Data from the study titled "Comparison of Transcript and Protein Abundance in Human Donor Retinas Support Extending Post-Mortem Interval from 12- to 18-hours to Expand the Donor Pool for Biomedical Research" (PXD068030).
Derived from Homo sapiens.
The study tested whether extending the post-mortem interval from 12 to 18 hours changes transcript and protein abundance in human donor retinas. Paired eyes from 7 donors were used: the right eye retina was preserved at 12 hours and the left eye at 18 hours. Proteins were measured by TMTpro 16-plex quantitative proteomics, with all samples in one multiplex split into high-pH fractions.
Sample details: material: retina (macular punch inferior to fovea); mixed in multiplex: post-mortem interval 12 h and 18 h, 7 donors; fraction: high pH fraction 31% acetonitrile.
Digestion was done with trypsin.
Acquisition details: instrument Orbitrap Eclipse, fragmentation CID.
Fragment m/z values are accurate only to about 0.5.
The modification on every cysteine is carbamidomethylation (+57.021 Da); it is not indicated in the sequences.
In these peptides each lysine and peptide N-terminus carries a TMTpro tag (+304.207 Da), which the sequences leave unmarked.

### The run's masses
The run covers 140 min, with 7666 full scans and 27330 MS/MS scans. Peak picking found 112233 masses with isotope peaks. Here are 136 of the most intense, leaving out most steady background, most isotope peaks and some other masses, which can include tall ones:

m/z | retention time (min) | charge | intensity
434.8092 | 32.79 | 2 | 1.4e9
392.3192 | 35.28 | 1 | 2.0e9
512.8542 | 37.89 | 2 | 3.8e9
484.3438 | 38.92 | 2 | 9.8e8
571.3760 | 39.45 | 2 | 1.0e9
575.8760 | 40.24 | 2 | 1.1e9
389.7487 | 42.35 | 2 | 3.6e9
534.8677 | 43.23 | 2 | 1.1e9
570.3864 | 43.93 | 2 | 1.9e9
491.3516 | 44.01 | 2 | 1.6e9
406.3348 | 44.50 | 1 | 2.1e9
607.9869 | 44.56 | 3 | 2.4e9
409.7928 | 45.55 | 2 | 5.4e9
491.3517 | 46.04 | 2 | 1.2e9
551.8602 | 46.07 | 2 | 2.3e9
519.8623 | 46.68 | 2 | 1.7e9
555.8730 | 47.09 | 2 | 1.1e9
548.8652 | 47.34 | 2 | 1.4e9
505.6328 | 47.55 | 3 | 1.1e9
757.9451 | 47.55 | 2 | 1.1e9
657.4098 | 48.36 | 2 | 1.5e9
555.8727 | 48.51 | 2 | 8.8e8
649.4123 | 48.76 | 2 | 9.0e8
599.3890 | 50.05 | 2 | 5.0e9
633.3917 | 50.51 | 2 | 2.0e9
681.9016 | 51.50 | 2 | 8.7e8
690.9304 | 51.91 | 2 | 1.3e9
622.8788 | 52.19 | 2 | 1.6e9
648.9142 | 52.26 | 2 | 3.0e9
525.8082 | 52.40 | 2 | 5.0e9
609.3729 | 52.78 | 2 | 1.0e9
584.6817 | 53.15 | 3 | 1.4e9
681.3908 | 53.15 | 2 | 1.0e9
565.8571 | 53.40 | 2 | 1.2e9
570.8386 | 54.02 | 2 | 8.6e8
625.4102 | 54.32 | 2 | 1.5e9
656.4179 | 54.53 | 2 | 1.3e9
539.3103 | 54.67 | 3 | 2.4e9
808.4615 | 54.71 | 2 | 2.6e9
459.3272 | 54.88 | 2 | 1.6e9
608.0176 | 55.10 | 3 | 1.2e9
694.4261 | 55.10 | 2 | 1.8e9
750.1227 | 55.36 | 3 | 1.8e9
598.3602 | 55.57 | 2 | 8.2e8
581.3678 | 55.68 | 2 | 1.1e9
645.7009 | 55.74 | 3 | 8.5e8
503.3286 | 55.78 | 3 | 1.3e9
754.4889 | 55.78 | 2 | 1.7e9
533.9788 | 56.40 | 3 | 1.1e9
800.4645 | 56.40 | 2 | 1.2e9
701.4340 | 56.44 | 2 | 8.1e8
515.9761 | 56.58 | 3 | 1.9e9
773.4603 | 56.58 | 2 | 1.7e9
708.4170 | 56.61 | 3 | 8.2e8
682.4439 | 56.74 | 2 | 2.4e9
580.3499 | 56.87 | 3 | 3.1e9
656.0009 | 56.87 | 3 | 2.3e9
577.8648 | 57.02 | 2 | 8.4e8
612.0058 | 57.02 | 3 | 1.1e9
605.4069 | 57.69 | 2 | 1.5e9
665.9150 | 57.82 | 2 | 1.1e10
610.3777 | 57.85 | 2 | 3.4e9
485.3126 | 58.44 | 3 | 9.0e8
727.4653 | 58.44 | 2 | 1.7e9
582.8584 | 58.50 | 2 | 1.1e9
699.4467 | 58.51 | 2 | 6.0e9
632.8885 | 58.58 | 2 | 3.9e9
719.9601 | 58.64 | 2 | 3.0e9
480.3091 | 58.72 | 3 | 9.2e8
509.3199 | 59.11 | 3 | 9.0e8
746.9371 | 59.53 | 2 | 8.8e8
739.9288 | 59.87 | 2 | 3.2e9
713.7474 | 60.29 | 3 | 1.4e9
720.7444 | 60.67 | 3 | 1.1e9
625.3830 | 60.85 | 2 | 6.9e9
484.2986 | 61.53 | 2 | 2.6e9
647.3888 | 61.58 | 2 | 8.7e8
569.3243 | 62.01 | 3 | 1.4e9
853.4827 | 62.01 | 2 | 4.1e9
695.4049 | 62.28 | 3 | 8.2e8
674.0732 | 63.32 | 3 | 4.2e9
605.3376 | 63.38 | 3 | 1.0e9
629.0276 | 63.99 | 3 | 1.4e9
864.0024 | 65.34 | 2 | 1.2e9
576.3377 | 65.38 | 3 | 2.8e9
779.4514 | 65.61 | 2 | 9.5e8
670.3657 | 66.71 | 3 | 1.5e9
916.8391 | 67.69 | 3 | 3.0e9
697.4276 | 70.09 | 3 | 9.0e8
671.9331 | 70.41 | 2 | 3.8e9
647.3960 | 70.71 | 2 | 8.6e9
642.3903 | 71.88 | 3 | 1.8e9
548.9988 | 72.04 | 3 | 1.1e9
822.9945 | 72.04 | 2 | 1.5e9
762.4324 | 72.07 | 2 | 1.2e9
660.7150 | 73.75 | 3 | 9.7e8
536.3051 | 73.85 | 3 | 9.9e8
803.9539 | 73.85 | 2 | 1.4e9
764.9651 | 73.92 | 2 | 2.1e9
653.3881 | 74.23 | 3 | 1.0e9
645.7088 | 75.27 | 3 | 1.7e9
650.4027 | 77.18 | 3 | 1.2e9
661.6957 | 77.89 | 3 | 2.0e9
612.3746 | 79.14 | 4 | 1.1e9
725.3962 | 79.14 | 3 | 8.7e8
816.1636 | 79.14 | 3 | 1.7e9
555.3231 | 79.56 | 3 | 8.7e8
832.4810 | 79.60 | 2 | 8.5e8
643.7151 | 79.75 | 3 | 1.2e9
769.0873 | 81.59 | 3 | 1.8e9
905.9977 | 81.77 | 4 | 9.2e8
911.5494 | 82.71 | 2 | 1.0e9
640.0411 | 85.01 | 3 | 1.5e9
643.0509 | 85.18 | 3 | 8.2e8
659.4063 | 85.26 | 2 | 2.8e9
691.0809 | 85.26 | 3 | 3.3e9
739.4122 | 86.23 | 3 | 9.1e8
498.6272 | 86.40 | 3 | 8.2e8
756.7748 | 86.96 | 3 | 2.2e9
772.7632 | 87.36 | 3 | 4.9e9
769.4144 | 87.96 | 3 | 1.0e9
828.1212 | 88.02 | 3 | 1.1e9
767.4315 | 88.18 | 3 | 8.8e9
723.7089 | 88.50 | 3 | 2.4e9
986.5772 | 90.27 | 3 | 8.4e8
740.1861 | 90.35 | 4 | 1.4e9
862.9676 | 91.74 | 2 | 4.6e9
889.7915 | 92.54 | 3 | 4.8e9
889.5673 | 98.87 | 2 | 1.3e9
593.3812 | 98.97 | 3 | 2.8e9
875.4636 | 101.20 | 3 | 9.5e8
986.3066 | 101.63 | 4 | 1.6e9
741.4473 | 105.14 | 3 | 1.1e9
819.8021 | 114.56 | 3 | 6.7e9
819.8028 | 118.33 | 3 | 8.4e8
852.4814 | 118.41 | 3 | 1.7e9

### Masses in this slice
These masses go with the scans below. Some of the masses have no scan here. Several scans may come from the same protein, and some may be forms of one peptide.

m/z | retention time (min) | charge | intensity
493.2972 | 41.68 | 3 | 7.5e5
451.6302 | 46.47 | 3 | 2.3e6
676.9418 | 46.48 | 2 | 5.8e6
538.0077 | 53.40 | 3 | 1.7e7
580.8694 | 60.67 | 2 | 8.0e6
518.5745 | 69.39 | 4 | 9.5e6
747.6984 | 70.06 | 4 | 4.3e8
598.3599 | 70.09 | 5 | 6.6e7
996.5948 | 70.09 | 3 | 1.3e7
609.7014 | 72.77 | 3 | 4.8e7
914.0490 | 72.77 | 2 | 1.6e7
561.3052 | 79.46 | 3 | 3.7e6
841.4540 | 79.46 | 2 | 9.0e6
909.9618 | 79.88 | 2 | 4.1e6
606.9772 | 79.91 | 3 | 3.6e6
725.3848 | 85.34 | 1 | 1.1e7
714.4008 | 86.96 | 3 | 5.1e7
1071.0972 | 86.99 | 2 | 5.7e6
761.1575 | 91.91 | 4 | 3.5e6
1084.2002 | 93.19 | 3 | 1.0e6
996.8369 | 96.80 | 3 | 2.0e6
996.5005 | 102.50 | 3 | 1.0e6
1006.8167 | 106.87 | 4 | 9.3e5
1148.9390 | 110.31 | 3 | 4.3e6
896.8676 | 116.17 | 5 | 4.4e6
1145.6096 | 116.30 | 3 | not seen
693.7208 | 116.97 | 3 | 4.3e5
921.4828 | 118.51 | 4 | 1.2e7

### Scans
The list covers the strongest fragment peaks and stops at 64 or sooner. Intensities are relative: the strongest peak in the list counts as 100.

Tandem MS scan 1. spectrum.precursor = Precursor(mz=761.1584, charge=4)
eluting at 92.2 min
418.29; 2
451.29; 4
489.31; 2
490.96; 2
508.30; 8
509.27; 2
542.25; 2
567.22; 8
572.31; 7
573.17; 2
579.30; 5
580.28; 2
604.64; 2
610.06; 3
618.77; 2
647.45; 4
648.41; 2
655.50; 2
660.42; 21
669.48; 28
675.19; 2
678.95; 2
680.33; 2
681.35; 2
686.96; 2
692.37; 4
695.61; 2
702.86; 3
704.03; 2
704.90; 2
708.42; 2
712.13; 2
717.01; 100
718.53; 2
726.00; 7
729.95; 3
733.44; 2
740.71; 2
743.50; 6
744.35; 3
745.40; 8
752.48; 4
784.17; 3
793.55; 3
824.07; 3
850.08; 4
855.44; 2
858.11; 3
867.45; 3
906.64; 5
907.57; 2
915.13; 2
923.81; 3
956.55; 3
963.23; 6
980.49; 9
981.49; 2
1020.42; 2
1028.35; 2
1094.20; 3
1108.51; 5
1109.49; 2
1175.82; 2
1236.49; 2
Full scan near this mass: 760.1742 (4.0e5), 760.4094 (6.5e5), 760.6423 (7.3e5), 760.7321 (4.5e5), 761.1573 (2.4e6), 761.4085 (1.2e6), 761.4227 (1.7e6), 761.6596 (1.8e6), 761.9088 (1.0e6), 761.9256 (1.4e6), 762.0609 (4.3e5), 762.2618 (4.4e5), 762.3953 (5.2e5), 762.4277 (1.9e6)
Ions assigned:
  508.30 y4
  579.30 y5 +A
  692.37 y6 +L
  855.44 y7 +Y
  963.23 b11^2+
  1094.20 b13^2+ +DM(ox)
  509.27 y4 isotope
  580.28 y5 isotope
Assignment: MLDEMKDNLLLDM(ox)YLAPHVR [weak, 60%] / M(ox)LDEMKDNLLLDMYLAPHVR [very weak, 30%] / MLDEM(ox)KDNLLLDMYLAPHVR [very weak, 10%]
Source protein: COP9 signalosome complex subunit 1 (GPS1, Q13098)

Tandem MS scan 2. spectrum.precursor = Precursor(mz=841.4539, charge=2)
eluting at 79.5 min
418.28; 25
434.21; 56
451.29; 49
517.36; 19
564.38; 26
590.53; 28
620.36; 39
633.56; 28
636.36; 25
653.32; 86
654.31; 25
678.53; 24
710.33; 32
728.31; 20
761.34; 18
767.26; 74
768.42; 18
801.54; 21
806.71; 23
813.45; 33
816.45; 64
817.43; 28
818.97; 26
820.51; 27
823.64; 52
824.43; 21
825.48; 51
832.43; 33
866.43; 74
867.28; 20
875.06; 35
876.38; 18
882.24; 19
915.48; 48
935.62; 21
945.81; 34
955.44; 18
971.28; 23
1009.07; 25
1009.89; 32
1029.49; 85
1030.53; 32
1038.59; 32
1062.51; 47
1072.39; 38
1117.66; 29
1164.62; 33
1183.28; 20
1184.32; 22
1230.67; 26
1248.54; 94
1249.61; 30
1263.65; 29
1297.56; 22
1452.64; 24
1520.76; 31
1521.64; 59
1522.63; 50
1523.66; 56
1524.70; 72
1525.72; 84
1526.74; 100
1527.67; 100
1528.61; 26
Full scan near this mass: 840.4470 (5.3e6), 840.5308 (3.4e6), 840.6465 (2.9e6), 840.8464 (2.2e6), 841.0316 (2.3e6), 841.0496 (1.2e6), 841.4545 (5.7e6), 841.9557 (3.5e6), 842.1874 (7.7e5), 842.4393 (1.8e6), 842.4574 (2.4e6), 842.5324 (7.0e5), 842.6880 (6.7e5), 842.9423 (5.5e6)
Ions assigned:
  653.32 y6
  816.45 y7 +Y
  915.48 y8 +V
  1062.51 y9 +F
  1248.54 y10 +W
  434.21 b1 +E
  620.36 b2 +W
  767.26 b3 +F
  866.43 b4 +V
  1029.49 b5 +Y
  1297.56 b8 +PGN
  636.36 y6-NH3
  832.43 precursor-H2O^2+
  654.31 y6 isotope
  768.42 b3 isotope
  817.43 y7 isotope
  867.28 b4 isotope
  1030.53 b5 isotope
  1249.61 y10 isotope
Assignment: EWFVYPGNPLR [very strong, 99%]
Source protein: Constitutive coactivator of peroxisome proliferator-activated receptor gamma (FAM120B, Q96EK7)

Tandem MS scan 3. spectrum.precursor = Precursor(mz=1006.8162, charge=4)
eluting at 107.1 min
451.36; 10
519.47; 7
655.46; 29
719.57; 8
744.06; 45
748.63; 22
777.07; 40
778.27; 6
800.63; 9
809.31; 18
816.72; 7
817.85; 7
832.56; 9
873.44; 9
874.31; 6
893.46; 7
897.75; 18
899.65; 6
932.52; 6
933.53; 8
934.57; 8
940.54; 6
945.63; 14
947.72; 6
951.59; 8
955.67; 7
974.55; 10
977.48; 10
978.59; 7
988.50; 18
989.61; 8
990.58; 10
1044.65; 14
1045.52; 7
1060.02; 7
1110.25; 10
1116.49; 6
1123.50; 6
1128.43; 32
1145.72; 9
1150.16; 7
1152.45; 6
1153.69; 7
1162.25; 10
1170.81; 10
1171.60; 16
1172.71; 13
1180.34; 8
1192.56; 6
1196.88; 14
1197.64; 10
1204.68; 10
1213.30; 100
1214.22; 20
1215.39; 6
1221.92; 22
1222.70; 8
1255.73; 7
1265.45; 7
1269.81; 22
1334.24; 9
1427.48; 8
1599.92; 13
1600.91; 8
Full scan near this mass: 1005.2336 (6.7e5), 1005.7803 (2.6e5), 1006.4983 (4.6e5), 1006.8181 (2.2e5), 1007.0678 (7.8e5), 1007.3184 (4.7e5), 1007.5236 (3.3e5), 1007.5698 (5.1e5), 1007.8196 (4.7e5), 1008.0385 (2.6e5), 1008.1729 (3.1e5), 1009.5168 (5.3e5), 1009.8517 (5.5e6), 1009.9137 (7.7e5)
Ions assigned:
  451.36 y1 +K
  655.46 y6^2+
  748.63 y8^2+ +GE
  933.53 y12^2+
  1213.30 y16^2+
  809.31 y16^3+
  1269.81 y17^2+ +L
  1334.24 y18^2+ +E
  719.57 b4
  832.56 b5 +L
  945.63 b6 +L
  1044.65 b7 +V
  744.06 b11^2+
  1599.92 b12 +L
  800.63 b12^2+
  1180.34 b18^2+
  777.07 y15^3+ or y9^2+
  1171.60 b18-H2O^2+ or b18-NH3^2+
  1045.52 b7 isotope
  1600.91 b12 isotope
Assignment: AEITLLVQGQELPEFWEALGGEPSEIKK [very strong, 99%]
Source protein: Protein flightless-1 homolog (FLII, Q13045)

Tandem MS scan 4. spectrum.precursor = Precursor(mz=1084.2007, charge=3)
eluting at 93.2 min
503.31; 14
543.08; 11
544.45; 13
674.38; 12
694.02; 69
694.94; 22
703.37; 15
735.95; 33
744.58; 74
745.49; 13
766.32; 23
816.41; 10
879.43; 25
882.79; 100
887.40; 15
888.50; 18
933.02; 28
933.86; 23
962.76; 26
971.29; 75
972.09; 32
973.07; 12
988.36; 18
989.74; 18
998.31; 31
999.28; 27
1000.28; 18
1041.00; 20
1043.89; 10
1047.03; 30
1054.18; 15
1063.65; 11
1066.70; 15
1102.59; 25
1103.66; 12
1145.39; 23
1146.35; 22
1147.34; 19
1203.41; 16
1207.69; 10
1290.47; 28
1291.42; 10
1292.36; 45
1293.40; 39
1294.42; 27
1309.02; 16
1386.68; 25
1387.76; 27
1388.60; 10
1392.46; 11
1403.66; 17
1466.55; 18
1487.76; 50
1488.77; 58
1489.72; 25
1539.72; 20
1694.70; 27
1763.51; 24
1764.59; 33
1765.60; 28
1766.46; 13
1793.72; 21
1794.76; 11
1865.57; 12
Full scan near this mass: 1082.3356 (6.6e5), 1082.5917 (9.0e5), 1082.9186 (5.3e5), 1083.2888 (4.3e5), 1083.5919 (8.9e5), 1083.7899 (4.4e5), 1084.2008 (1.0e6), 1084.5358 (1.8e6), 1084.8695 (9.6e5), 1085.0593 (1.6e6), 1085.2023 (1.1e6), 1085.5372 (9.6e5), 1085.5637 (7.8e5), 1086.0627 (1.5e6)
Ions assigned:
  998.31 y7
  1145.39 y8 +F
  1292.36 y9 +F
  1763.51 y14
  882.79 y14^2+
  933.02 y15^2+ +T
  674.38 b3 +QIQ
  888.50 b5 +LT
  1102.59 b7 +TL
  1386.68 b10 +GNL
  694.02 b10^2+
  1487.76 b11 +T
  744.58 b11^2+
  971.29 b16-H2O^2+
  1103.66 b7 isotope
  1293.40 y9 isotope
  1488.77 b11 isotope
Assignment: QIQLTTLGNLTPSSTVFFCCDMQER [strong, 90%]
Source protein: Isochorismatase domain-containing protein 1 (ISOC1, Q96CN7)

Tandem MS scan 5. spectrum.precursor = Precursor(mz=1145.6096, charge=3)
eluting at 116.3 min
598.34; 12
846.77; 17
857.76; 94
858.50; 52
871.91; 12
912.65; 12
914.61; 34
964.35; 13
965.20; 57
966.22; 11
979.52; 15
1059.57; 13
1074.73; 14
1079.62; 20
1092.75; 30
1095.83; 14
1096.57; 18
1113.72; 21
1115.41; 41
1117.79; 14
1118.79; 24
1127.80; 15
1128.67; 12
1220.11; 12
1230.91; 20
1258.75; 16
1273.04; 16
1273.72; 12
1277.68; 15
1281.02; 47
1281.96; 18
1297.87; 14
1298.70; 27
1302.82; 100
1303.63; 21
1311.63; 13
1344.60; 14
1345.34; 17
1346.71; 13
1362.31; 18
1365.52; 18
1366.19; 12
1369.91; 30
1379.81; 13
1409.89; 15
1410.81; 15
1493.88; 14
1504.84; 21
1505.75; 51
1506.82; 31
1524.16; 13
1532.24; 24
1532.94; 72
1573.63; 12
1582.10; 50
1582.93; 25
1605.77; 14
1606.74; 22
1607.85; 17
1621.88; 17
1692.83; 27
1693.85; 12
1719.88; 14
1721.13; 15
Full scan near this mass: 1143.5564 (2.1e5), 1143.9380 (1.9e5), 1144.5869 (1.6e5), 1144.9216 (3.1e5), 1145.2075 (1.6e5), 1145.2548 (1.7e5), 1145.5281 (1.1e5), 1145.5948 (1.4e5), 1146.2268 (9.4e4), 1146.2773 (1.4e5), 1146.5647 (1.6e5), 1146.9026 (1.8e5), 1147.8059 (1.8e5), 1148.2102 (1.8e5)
Ions assigned:
  598.34 y5
  912.65 y8 +NSI
  1059.57 y9 +F
  871.91 y15^2+
  1277.68 y23^2+
  979.52 b6
  1379.81 b10
  1493.88 b11 +N
  1621.88 b12 +Q
  1692.83 b13 +A
  1532.24 b25^2+
  1582.10 b26^2+ +V
  1409.89 b23-H2O^2+
  1693.85 b13 isotope
Assignment: GQFGWVSELANQAPETEIIFNSIQVVPR isolated at M+1 [strong, 90%]
Source protein: Clusterin-like protein 1 (CLUL1, Q15846)

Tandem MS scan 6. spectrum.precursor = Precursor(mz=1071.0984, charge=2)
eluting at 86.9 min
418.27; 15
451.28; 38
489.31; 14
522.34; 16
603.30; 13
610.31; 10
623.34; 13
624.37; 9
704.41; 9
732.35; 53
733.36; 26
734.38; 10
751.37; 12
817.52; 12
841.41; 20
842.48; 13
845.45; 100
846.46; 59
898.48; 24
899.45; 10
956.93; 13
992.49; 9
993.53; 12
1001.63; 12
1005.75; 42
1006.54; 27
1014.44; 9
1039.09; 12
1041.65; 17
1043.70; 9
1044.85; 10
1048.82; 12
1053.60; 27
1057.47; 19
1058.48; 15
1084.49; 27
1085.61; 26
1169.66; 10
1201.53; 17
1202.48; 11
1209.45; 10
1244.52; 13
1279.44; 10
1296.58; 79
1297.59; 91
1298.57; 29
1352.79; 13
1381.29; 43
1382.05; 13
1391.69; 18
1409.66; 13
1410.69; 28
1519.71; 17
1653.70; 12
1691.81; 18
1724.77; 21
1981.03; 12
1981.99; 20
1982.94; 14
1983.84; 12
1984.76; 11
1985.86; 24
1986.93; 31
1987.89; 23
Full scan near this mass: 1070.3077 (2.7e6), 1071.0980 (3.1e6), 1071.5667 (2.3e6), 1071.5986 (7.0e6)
Ions assigned:
  451.28 y1 +K
  522.34 y2 +A
  623.34 y3 +T
  751.37 y4 +Q
  898.48 y5 +F
  1084.49 y6 +W
  1296.58 y8 +PD
  1409.66 y9 +L
  418.27 b1 +L
  489.31 b2 +A
  603.30 b3 +N
  732.35 b4 +E
  845.45 b5 +L
  1057.47 b7 +PD
  1391.69 y9-H2O
  704.41 a4
  817.52 a5
  846.46 b5 isotope
  899.45 y5 isotope
  1058.48 b7 isotope
Assignment: LANELPDWFQTAK [very strong, 99%]
Source protein: Tight junction protein 2 (TJP2, Q9UDY2)

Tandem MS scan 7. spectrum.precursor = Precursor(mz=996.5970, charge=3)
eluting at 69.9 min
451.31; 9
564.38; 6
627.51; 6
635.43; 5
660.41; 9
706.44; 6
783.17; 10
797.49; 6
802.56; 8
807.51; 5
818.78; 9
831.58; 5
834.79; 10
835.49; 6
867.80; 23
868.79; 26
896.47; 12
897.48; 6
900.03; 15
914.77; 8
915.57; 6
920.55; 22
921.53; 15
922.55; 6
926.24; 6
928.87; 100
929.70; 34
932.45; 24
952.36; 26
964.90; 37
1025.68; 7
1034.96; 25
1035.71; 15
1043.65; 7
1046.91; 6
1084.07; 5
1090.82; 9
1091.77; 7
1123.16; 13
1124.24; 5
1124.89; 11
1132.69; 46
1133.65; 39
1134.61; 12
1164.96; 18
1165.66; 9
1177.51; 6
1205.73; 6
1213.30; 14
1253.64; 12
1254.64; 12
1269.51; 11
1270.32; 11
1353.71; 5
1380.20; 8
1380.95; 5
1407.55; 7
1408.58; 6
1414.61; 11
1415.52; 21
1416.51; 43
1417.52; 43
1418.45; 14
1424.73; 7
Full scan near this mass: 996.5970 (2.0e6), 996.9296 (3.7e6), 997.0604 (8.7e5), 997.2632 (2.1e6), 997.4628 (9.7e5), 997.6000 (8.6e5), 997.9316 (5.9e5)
Ions assigned:
  451.31 y1 +K
  564.38 y2 +L
  635.43 y3 +A
  706.44 y4 +A
  807.51 y5 +T
  920.55 y6 +L
  1035.71 y7 +D
  1132.69 y8 +P
  783.17 y9^2+ +K
  818.78 y10^2+ +A
  1164.96 y16^2+
  660.41 b3 +QQV
  797.49 b4 +H
  896.47 b5 +V
  1253.64 b8 +ELD
  627.51 b8^2+
  928.87 b11^2+ +VAK
  1034.96 b13^2+ +PD
  1269.51 b18^2+ or y18-H2O^2+
  897.48 b5 isotope
  921.53 y6 isotope
  1133.65 y8 isotope
  1254.64 b8 isotope
Assignment: QQVHVELDVAKPDLTAALK [very strong, 99%]
Source protein: Glial fibrillary acidic protein (GFAP, P14136)

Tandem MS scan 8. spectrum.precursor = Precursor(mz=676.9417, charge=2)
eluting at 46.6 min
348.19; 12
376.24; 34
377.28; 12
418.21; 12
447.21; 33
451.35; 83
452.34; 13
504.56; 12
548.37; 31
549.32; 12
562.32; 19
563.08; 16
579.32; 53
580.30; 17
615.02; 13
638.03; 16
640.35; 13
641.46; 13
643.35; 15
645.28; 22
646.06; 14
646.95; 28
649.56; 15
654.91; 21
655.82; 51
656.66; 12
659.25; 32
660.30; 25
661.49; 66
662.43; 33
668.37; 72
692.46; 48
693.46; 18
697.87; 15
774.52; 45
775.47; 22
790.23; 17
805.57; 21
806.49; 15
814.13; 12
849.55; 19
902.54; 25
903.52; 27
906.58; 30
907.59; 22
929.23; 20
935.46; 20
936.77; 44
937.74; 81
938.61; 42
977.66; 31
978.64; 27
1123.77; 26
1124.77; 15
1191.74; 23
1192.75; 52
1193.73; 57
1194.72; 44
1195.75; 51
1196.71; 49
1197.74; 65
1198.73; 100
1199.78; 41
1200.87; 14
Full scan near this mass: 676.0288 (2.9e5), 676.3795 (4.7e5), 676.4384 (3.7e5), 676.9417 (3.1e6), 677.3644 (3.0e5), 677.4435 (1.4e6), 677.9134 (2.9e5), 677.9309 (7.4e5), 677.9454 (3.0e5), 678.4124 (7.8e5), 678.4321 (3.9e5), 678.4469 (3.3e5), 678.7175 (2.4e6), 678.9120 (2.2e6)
Ions assigned:
  451.35 y1 +K
  579.32 y2 +Q
  692.46 y3 +I
  805.57 y4 +I
  906.58 y5 +T
  977.66 y6 +A
  376.24 b1 +A
  447.21 b2 +A
  548.37 b3 +T
  661.49 b4 +I
  774.52 b5 +I
  902.54 b6 +Q
  562.32 y2-NH3
  643.35 b4-H2O
  348.19 a1
  377.28 b1 isotope
  452.34 y1 isotope
  549.32 b3 isotope
  580.30 y2 isotope
  662.43 b4 isotope
  693.46 y3 isotope
  775.47 b5 isotope
Assignment: AATIIQK [very strong, 99%]
Source protein: Unconventional myosin-Va (MYO5A, Q9Y4I1)

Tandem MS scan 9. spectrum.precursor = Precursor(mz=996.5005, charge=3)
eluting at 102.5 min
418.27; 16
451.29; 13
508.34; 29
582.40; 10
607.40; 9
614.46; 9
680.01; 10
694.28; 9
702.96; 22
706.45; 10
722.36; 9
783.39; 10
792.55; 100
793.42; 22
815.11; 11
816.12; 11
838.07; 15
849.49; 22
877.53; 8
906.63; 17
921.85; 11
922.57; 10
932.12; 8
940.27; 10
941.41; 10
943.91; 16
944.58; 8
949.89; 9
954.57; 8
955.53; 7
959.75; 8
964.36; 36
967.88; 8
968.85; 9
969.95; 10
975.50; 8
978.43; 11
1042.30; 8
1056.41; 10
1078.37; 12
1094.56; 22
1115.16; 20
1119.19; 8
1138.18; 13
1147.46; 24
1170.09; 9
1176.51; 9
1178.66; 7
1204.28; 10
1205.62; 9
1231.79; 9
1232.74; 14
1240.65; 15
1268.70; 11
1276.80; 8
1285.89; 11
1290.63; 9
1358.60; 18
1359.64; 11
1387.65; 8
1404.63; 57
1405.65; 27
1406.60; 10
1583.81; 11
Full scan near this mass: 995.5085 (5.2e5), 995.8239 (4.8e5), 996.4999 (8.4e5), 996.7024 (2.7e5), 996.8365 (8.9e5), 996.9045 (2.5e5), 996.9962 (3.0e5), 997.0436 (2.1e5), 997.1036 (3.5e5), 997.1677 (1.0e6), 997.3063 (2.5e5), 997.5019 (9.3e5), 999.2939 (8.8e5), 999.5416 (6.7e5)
Ions assigned:
  451.29 y1 +K
  508.34 y2 +G
  607.40 y3 +V
  722.36 y4 +D
  1147.46 y7 +MM(ox)F
  1583.81 y11
  792.55 y11^2+
  849.49 y12^2+ +N
  906.63 y13^2+ +N
  1285.89 y19^2+
  418.27 b1 +I
  1176.51 b7
  1290.63 b8 +N
  1404.63 b9 +N
  1240.65 b18^2+
  783.39 y11-H2O^2+
  1387.65 b9-NH3
  1231.79 b18-H2O^2+
  1405.65 b9 isotope
Assignment: IPDWCSLNNPPLEMM(ox)FDVGK [weak, 55%] / IPDWCSLNNPPLEM(ox)MFDVGK [very weak, 35%]
Source protein: Actin-related protein 10 (ACTR10, Q9NZ32)

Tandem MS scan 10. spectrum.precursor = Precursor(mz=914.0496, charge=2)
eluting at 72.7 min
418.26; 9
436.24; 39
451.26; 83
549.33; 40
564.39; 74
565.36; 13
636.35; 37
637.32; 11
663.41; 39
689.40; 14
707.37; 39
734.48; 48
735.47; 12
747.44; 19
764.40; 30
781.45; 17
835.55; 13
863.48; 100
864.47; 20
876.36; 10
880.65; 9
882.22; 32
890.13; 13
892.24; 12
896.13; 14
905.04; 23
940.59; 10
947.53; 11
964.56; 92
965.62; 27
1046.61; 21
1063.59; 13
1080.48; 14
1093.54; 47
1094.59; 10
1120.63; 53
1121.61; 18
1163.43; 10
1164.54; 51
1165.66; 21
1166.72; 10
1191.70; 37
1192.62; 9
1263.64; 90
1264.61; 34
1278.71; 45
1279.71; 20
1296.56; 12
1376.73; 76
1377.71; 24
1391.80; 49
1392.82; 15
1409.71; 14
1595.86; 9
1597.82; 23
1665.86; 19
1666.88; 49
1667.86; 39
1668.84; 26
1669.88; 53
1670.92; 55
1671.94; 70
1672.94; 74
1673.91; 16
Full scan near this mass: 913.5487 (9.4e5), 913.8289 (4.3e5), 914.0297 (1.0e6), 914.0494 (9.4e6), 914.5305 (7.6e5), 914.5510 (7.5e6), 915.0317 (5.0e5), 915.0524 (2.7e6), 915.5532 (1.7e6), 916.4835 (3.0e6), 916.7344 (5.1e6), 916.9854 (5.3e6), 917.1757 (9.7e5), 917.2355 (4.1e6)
Ions assigned:
  451.26 y1 +K
  564.39 y2 +L
  663.41 y3 +V
  734.48 y4 +A
  964.56 y6 +TE
  1063.59 y7 +V
  1120.63 y8 +G
  1191.70 y9 +A
  1278.71 y10 +S
  1391.80 y11 +L
  436.24 b1 +M
  549.33 b2 +L
  636.35 b3 +S
  707.37 b4 +A
  764.40 b5 +G
  1093.54 b8 +VTE
  1164.54 b9 +A
  1263.64 b10 +V
  1376.73 b11 +L
  947.53 y6-NH3
  1046.61 y7-NH3
  689.40 b4-H2O
  863.48 y5 or b6
  905.04 precursor-H2O^2+
  565.36 y2 isotope
  637.32 b3 isotope
  735.47 y4 isotope
  965.62 y6 isotope
  1094.59 b8 isotope
  1121.61 y8 isotope
  1165.66 b9 isotope
  1192.62 y9 isotope
  1264.61 b10 isotope
  1279.71 y10 isotope
  1377.71 b11 isotope
  1392.82 y11 isotope
Assignment: MLSAGVTEAVLK [very strong, 99%]
Source protein: Rap1 GTPase-GDP dissociation stimulator 1 (RAP1GDS1, P52306)

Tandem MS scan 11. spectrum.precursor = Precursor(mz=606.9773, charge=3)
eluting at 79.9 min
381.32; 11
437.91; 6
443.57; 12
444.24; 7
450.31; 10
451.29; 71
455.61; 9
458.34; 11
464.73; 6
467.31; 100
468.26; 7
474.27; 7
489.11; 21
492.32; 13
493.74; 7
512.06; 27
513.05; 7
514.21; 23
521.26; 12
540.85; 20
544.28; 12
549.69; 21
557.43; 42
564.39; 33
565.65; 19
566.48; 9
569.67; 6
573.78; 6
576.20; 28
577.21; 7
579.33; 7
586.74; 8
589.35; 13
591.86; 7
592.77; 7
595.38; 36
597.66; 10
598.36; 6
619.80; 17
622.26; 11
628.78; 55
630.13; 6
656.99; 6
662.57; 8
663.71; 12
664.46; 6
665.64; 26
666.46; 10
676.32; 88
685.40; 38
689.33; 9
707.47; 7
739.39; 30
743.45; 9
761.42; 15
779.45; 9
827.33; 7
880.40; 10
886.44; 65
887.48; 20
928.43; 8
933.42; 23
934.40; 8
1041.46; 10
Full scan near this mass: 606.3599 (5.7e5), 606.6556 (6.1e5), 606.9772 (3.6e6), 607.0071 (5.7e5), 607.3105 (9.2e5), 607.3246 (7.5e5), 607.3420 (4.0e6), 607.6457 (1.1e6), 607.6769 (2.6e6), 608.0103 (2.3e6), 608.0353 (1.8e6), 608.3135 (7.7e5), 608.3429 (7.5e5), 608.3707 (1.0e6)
Ions assigned:
  489.11 y4
  576.20 y5 +S
  689.33 y6 +L
  933.42 y8 +PF
  467.31 y8^2+
  540.85 y9^2+ +F
  676.32 y12^2+ +EAA
  468.26 b1 +Y
  739.39 b4 +EAA
  886.44 b5 +F
  492.32 b6^2+ +P
  622.26 b8^2+ +FL
  458.34 y8-H2O^2+
  579.33 b2-H2O
  656.99 b9-H2O^2+
  577.21 y5 isotope
  887.48 b5 isotope
  934.40 y8 isotope
Assignment: YEAAFPFLSPCGR [very strong, 99%]
Source protein: UPF0598 protein C8orf82 (C8orf82, Q6P1X6)

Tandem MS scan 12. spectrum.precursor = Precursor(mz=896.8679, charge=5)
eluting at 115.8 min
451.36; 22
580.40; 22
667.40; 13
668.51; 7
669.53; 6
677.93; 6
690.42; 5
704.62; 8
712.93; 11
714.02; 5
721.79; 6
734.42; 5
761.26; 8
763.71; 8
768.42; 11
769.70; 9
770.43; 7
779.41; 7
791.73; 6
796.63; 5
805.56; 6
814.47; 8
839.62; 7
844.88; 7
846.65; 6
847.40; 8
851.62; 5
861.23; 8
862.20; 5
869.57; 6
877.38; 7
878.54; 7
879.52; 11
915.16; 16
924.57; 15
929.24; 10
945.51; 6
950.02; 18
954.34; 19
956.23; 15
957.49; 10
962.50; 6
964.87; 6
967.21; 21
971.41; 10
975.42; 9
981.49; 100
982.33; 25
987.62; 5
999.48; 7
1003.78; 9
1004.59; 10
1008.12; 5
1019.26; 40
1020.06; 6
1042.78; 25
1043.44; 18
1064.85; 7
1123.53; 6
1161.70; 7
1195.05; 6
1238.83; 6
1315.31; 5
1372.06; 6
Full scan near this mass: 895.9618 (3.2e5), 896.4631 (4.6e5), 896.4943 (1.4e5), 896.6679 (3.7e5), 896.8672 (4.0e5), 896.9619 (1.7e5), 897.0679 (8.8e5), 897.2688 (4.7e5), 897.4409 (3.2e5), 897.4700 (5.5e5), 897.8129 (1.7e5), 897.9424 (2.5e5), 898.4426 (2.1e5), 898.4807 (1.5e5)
Ions assigned:
  451.36 y1 +K
  580.40 y2 +E
  667.40 y3 +S
  768.42 y4 +T
  677.93 y9^2+
  805.56 y12^2+ +ALA
  869.57 y13^2+ +Q
  956.23 b12^2+
  879.52 y5-H2O
  981.49 y6-NH3
  668.51 y3 isotope
  982.33 y6-NH3 isotope
Assignment: ITAVDKTEDSLEGCLDCLLQALAQNNTETSEK isolated at M+1 [very strong, 98%]
Source protein: Rap1 GTPase-GDP dissociation stimulator 1 (RAP1GDS1, P52306)

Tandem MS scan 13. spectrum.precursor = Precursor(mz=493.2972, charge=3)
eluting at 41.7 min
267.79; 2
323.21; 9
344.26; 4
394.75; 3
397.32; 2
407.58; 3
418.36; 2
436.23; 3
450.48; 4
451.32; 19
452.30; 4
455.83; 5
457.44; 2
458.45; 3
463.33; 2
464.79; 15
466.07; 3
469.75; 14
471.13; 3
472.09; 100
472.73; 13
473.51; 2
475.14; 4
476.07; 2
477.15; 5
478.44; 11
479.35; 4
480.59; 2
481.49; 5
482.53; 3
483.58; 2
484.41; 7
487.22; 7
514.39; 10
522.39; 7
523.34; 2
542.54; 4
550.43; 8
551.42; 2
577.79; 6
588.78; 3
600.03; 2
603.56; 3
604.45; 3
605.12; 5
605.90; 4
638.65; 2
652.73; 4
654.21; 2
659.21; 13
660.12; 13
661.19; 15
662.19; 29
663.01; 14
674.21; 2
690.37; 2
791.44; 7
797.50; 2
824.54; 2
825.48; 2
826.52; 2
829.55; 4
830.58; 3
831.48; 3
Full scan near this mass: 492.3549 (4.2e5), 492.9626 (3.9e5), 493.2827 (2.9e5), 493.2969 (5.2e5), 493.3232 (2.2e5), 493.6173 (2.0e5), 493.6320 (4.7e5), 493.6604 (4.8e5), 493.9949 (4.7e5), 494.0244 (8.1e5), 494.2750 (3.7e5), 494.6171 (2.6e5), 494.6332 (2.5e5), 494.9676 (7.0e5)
Ions assigned:
  451.32 y1 +K
  550.43 y2 +V
  394.75 y4^2+ +TH
  690.37 b4
  791.44 b5 +T
  464.79 b6^2+ +H
  514.39 b7^2+ or y6-H2O^2+
  452.30 y1 isotope
  551.42 y2 isotope
Assignment: AGAWTHVK [strong, 85%]
Source protein: Nuclear protein MDM1 (MDM1, Q8TC05)

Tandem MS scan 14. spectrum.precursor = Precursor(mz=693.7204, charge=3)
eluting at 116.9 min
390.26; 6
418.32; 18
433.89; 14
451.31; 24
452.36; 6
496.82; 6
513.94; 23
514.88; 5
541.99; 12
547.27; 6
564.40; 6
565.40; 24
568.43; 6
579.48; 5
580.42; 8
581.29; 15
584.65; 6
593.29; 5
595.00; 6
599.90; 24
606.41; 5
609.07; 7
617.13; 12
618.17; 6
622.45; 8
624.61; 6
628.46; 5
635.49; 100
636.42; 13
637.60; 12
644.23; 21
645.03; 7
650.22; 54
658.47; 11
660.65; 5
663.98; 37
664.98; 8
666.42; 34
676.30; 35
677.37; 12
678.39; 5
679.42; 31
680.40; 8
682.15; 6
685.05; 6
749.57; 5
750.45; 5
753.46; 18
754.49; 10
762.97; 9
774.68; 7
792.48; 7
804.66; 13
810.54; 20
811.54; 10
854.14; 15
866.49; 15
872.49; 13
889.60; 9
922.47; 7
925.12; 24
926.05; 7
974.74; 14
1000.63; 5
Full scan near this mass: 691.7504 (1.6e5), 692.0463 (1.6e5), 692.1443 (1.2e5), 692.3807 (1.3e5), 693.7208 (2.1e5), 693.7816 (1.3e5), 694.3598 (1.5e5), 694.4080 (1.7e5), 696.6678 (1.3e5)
Ions assigned:
  810.54 y9
  606.41 b3 +SIT
  866.49 b5 +FL
  635.49 b9^2+
  663.98 b10^2+ +G
  804.66 b13^2+ +PLA
  854.14 b14^2+ +V
  889.60 b15^2+ +A
  925.12 b16^2+ +A
  974.74 b17^2+ +V
  753.46 y8 or b4
  811.54 y9 isotope
Assignment: SITFLCGDAGPLAVAAVL [weak, 60%]
Source protein: Glutathione S-transferase LANCL1 (LANCL1, O43813), if the peptide is right

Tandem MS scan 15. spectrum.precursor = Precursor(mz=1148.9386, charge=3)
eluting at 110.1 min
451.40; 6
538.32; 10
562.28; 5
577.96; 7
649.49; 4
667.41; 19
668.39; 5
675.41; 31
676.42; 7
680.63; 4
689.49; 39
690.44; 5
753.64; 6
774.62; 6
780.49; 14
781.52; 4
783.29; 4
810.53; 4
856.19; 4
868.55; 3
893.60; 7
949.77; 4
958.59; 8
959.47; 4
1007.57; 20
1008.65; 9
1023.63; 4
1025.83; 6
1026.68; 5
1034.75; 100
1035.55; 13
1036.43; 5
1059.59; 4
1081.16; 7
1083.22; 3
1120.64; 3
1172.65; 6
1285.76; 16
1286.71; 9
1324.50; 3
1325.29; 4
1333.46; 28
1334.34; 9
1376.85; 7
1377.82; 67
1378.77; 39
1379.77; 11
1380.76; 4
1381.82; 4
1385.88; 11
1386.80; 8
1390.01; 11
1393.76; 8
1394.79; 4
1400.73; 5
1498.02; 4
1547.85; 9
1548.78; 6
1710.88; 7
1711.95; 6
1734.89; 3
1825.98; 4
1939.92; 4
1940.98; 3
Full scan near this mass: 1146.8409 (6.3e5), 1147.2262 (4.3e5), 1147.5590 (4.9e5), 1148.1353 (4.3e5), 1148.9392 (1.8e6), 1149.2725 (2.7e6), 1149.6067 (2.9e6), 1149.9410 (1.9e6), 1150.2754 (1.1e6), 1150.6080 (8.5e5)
Ions assigned:
  451.40 y1 +K
  538.32 y2 +S
  667.41 y3 +E
  780.49 y4 +I
  893.60 y5 +L
  1007.57 y6 +N
  1120.64 y7 +I
  1377.82 y9 +PC
  689.49 y9^2+
  753.64 y10^2+ +Q
  810.53 y11^2+ +N
  1734.89 y12 +D
  949.77 y13^2+ +Y
  1385.88 y20^2+
  562.28 b2 +EQ
  675.41 b3 +I
  958.59 b5 +PW
  1059.59 b6 +T
  1172.65 b7 +L
  1285.76 b8 +I
  1400.73 b9 +D
  1547.85 b10 +F
  1710.88 b11 +Y
  856.19 b11^2+
  1825.98 b12 +D
  1939.92 b13 +N
  1034.75 b14^2+ +Q
  1083.22 b15^2+ +P
  1333.46 b19^2+
  1390.01 b20^2+ +I
  649.49 y3-H2O
  1376.85 y20-H2O^2+
  668.39 y3 isotope
  676.42 b3 isotope
  781.52 y4 isotope
  959.47 b5 isotope
  1008.65 y6 isotope
  1286.71 b8 isotope
  1378.77 y9 isotope
  1548.78 b10 isotope
  1711.95 b11 isotope
  1940.98 b13 isotope
Assignment: EQIPWTLIDFYDNQPCINLIESK [very strong, 99%]
Source protein: Unconventional myosin-Va (MYO5A, Q9Y4I1)

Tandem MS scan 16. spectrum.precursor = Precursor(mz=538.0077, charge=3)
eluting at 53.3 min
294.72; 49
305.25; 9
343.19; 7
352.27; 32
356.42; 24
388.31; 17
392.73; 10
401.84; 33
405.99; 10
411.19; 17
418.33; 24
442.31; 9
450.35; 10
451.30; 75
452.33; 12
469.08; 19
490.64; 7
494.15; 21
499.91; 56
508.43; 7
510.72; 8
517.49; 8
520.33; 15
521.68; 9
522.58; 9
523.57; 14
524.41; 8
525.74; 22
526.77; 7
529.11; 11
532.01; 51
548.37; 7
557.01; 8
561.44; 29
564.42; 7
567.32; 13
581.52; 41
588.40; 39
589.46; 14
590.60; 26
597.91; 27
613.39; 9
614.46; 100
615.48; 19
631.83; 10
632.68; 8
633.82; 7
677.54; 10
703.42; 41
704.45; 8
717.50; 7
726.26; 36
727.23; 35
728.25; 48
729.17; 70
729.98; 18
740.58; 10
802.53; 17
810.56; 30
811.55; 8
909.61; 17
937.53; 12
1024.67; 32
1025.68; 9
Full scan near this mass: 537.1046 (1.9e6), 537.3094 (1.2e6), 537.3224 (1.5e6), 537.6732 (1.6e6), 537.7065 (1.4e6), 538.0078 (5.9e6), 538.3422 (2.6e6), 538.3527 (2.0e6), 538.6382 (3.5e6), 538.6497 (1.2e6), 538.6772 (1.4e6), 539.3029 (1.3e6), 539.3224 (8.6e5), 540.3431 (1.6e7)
Ions assigned:
  451.30 y1 +K
  588.40 y2 +H
  294.72 y2^2+
  703.42 y3 +D
  352.27 y3^2+
  802.53 y4 +V
  401.84 y4^2+
  499.91 y6^2+ +PV
  597.91 y8^2+ +PV
  418.33 b1 +L
  614.46 b3 +PV
  356.42 b4^2+ +P
  810.56 b5 +V
  405.99 b5^2+
  909.61 b6 +V
  1024.67 b7 +D
  581.52 b8^2+ +H
  442.31 y5-H2O^2+
  532.01 precursor-H2O^3+
  452.33 y1 isotope
  589.46 y2 isotope
  615.48 b3 isotope
  704.45 y3 isotope
  811.55 b5 isotope
  1025.68 b7 isotope
Assignment: LPVPVVDHK [very strong, 99%]
Source protein: Tripartite motif-containing protein 3 (TRIM3, O75382)

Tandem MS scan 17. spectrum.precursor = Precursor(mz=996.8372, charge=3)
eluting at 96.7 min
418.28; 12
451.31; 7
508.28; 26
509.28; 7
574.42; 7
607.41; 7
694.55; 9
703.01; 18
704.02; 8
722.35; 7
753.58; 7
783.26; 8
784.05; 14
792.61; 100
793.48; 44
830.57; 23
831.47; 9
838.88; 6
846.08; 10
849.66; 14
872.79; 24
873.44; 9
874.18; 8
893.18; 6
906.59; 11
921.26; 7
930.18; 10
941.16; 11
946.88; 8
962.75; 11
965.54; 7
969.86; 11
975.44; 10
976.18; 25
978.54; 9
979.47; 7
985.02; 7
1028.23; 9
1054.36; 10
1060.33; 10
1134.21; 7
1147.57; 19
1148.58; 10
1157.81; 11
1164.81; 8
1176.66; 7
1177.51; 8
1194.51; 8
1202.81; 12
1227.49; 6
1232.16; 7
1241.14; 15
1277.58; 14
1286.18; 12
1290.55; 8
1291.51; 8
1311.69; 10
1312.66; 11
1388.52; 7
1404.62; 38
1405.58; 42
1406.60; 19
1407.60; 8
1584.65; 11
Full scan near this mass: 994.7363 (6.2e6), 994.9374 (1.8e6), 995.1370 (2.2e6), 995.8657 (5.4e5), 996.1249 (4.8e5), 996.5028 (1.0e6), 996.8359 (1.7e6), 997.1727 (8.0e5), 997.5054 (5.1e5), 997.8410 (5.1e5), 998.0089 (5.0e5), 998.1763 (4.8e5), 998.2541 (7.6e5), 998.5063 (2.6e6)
Ions assigned:
  451.31 y1 +K
  508.28 y2 +G
  607.41 y3 +V
  722.35 y4 +D
  1147.57 y7 +MM(ox)F
  574.42 y7^2+
  792.61 y11^2+
  849.66 y12^2+ +N
  906.59 y13^2+ +N
  962.75 y14^2+ +L
  418.28 b1 +I
  1176.66 b7
  1290.55 b8 +N
  1404.62 b9 +N
  1060.33 b15^2+
  509.28 y2 isotope
  1291.51 b8 isotope
Assignment: IPDWCSLNNPPLEMM(ox)FDVGK isolated at M+1 [weak, 55%] / IPDWCSLNNPPLEM(ox)MFDVGK isolated at M+1 [very weak, 35%] / IPDWCSLNN(deam)PPLEMM(ox)FDVGK [very weak, 5%]
Source protein: Actin-related protein 10 (ACTR10, Q9NZ32)

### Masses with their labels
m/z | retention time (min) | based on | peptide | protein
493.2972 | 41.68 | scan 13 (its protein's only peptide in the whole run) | AGAWTHVK | MDM1 (rests on one peptide)
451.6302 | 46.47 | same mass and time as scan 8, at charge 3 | AATIIQK | MYO5A
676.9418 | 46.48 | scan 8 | AATIIQK | MYO5A
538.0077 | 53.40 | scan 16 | LPVPVVDHK | TRIM3
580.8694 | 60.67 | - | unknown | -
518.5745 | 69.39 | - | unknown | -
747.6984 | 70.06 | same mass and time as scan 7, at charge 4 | QQVHVELDVAKPDLTAALK | GFAP
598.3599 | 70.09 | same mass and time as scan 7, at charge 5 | QQVHVELDVAKPDLTAALK | GFAP
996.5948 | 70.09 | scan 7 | QQVHVELDVAKPDLTAALK | GFAP
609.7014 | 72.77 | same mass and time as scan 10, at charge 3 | MLSAGVTEAVLK | RAP1GDS1
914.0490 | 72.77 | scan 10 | MLSAGVTEAVLK | RAP1GDS1
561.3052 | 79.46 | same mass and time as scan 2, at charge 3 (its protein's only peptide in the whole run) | EWFVYPGNPLR | FAM120B (rests on one peptide)
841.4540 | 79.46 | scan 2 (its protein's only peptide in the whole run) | EWFVYPGNPLR | FAM120B (rests on one peptide)
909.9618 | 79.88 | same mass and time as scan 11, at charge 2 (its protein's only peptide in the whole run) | YEAAFPFLSPCGR | C8orf82 (rests on one peptide)
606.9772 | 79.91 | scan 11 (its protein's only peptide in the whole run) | YEAAFPFLSPCGR | C8orf82 (rests on one peptide)
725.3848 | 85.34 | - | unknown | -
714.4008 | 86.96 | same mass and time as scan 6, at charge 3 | LANELPDWFQTAK | TJP2
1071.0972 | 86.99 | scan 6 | LANELPDWFQTAK | TJP2
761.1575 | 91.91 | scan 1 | MLDEMKDNLLLDM(ox)YLAPHVR (site uncertain) | GPS1
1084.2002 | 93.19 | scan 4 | QIQLTTLGNLTPSSTVFFCCDMQER | ISOC1
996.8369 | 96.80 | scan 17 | IPDWCSLNNPPLEMM(ox)FDVGK isolated at M+1 (modification uncertain) | ACTR10
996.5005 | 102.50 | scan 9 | IPDWCSLNNPPLEMM(ox)FDVGK (site uncertain) | ACTR10
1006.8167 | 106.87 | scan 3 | AEITLLVQGQELPEFWEALGGEPSEIKK | FLII
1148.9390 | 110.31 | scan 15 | EQIPWTLIDFYDNQPCINLIESK | MYO5A
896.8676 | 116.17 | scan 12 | ITAVDKTEDSLEGCLDCLLQALAQNNTETSEK isolated at M+1 | RAP1GDS1
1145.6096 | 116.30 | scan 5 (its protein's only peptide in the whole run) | GQFGWVSELANQAPETEIIFNSIQVVPR isolated at M+1 | CLUL1 (rests on one peptide)
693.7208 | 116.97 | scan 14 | SITFLCGDAGPLAVAAVL (uncertain) | LANCL1, if the peptide is right
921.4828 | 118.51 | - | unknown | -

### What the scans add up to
- Scans 8 and 15: 2 peptides of Unconventional myosin-Va (MYO5A, Q9Y4I1). These scans cover residues 480-502 and 817-823 of its 1855 residues.
- Scans 10 and 12: 2 peptides of Rap1 GTPase-GDP dissociation stimulator 1 (RAP1GDS1, P52306). These scans cover residues 13-44 and 398-409 of its 607 residues.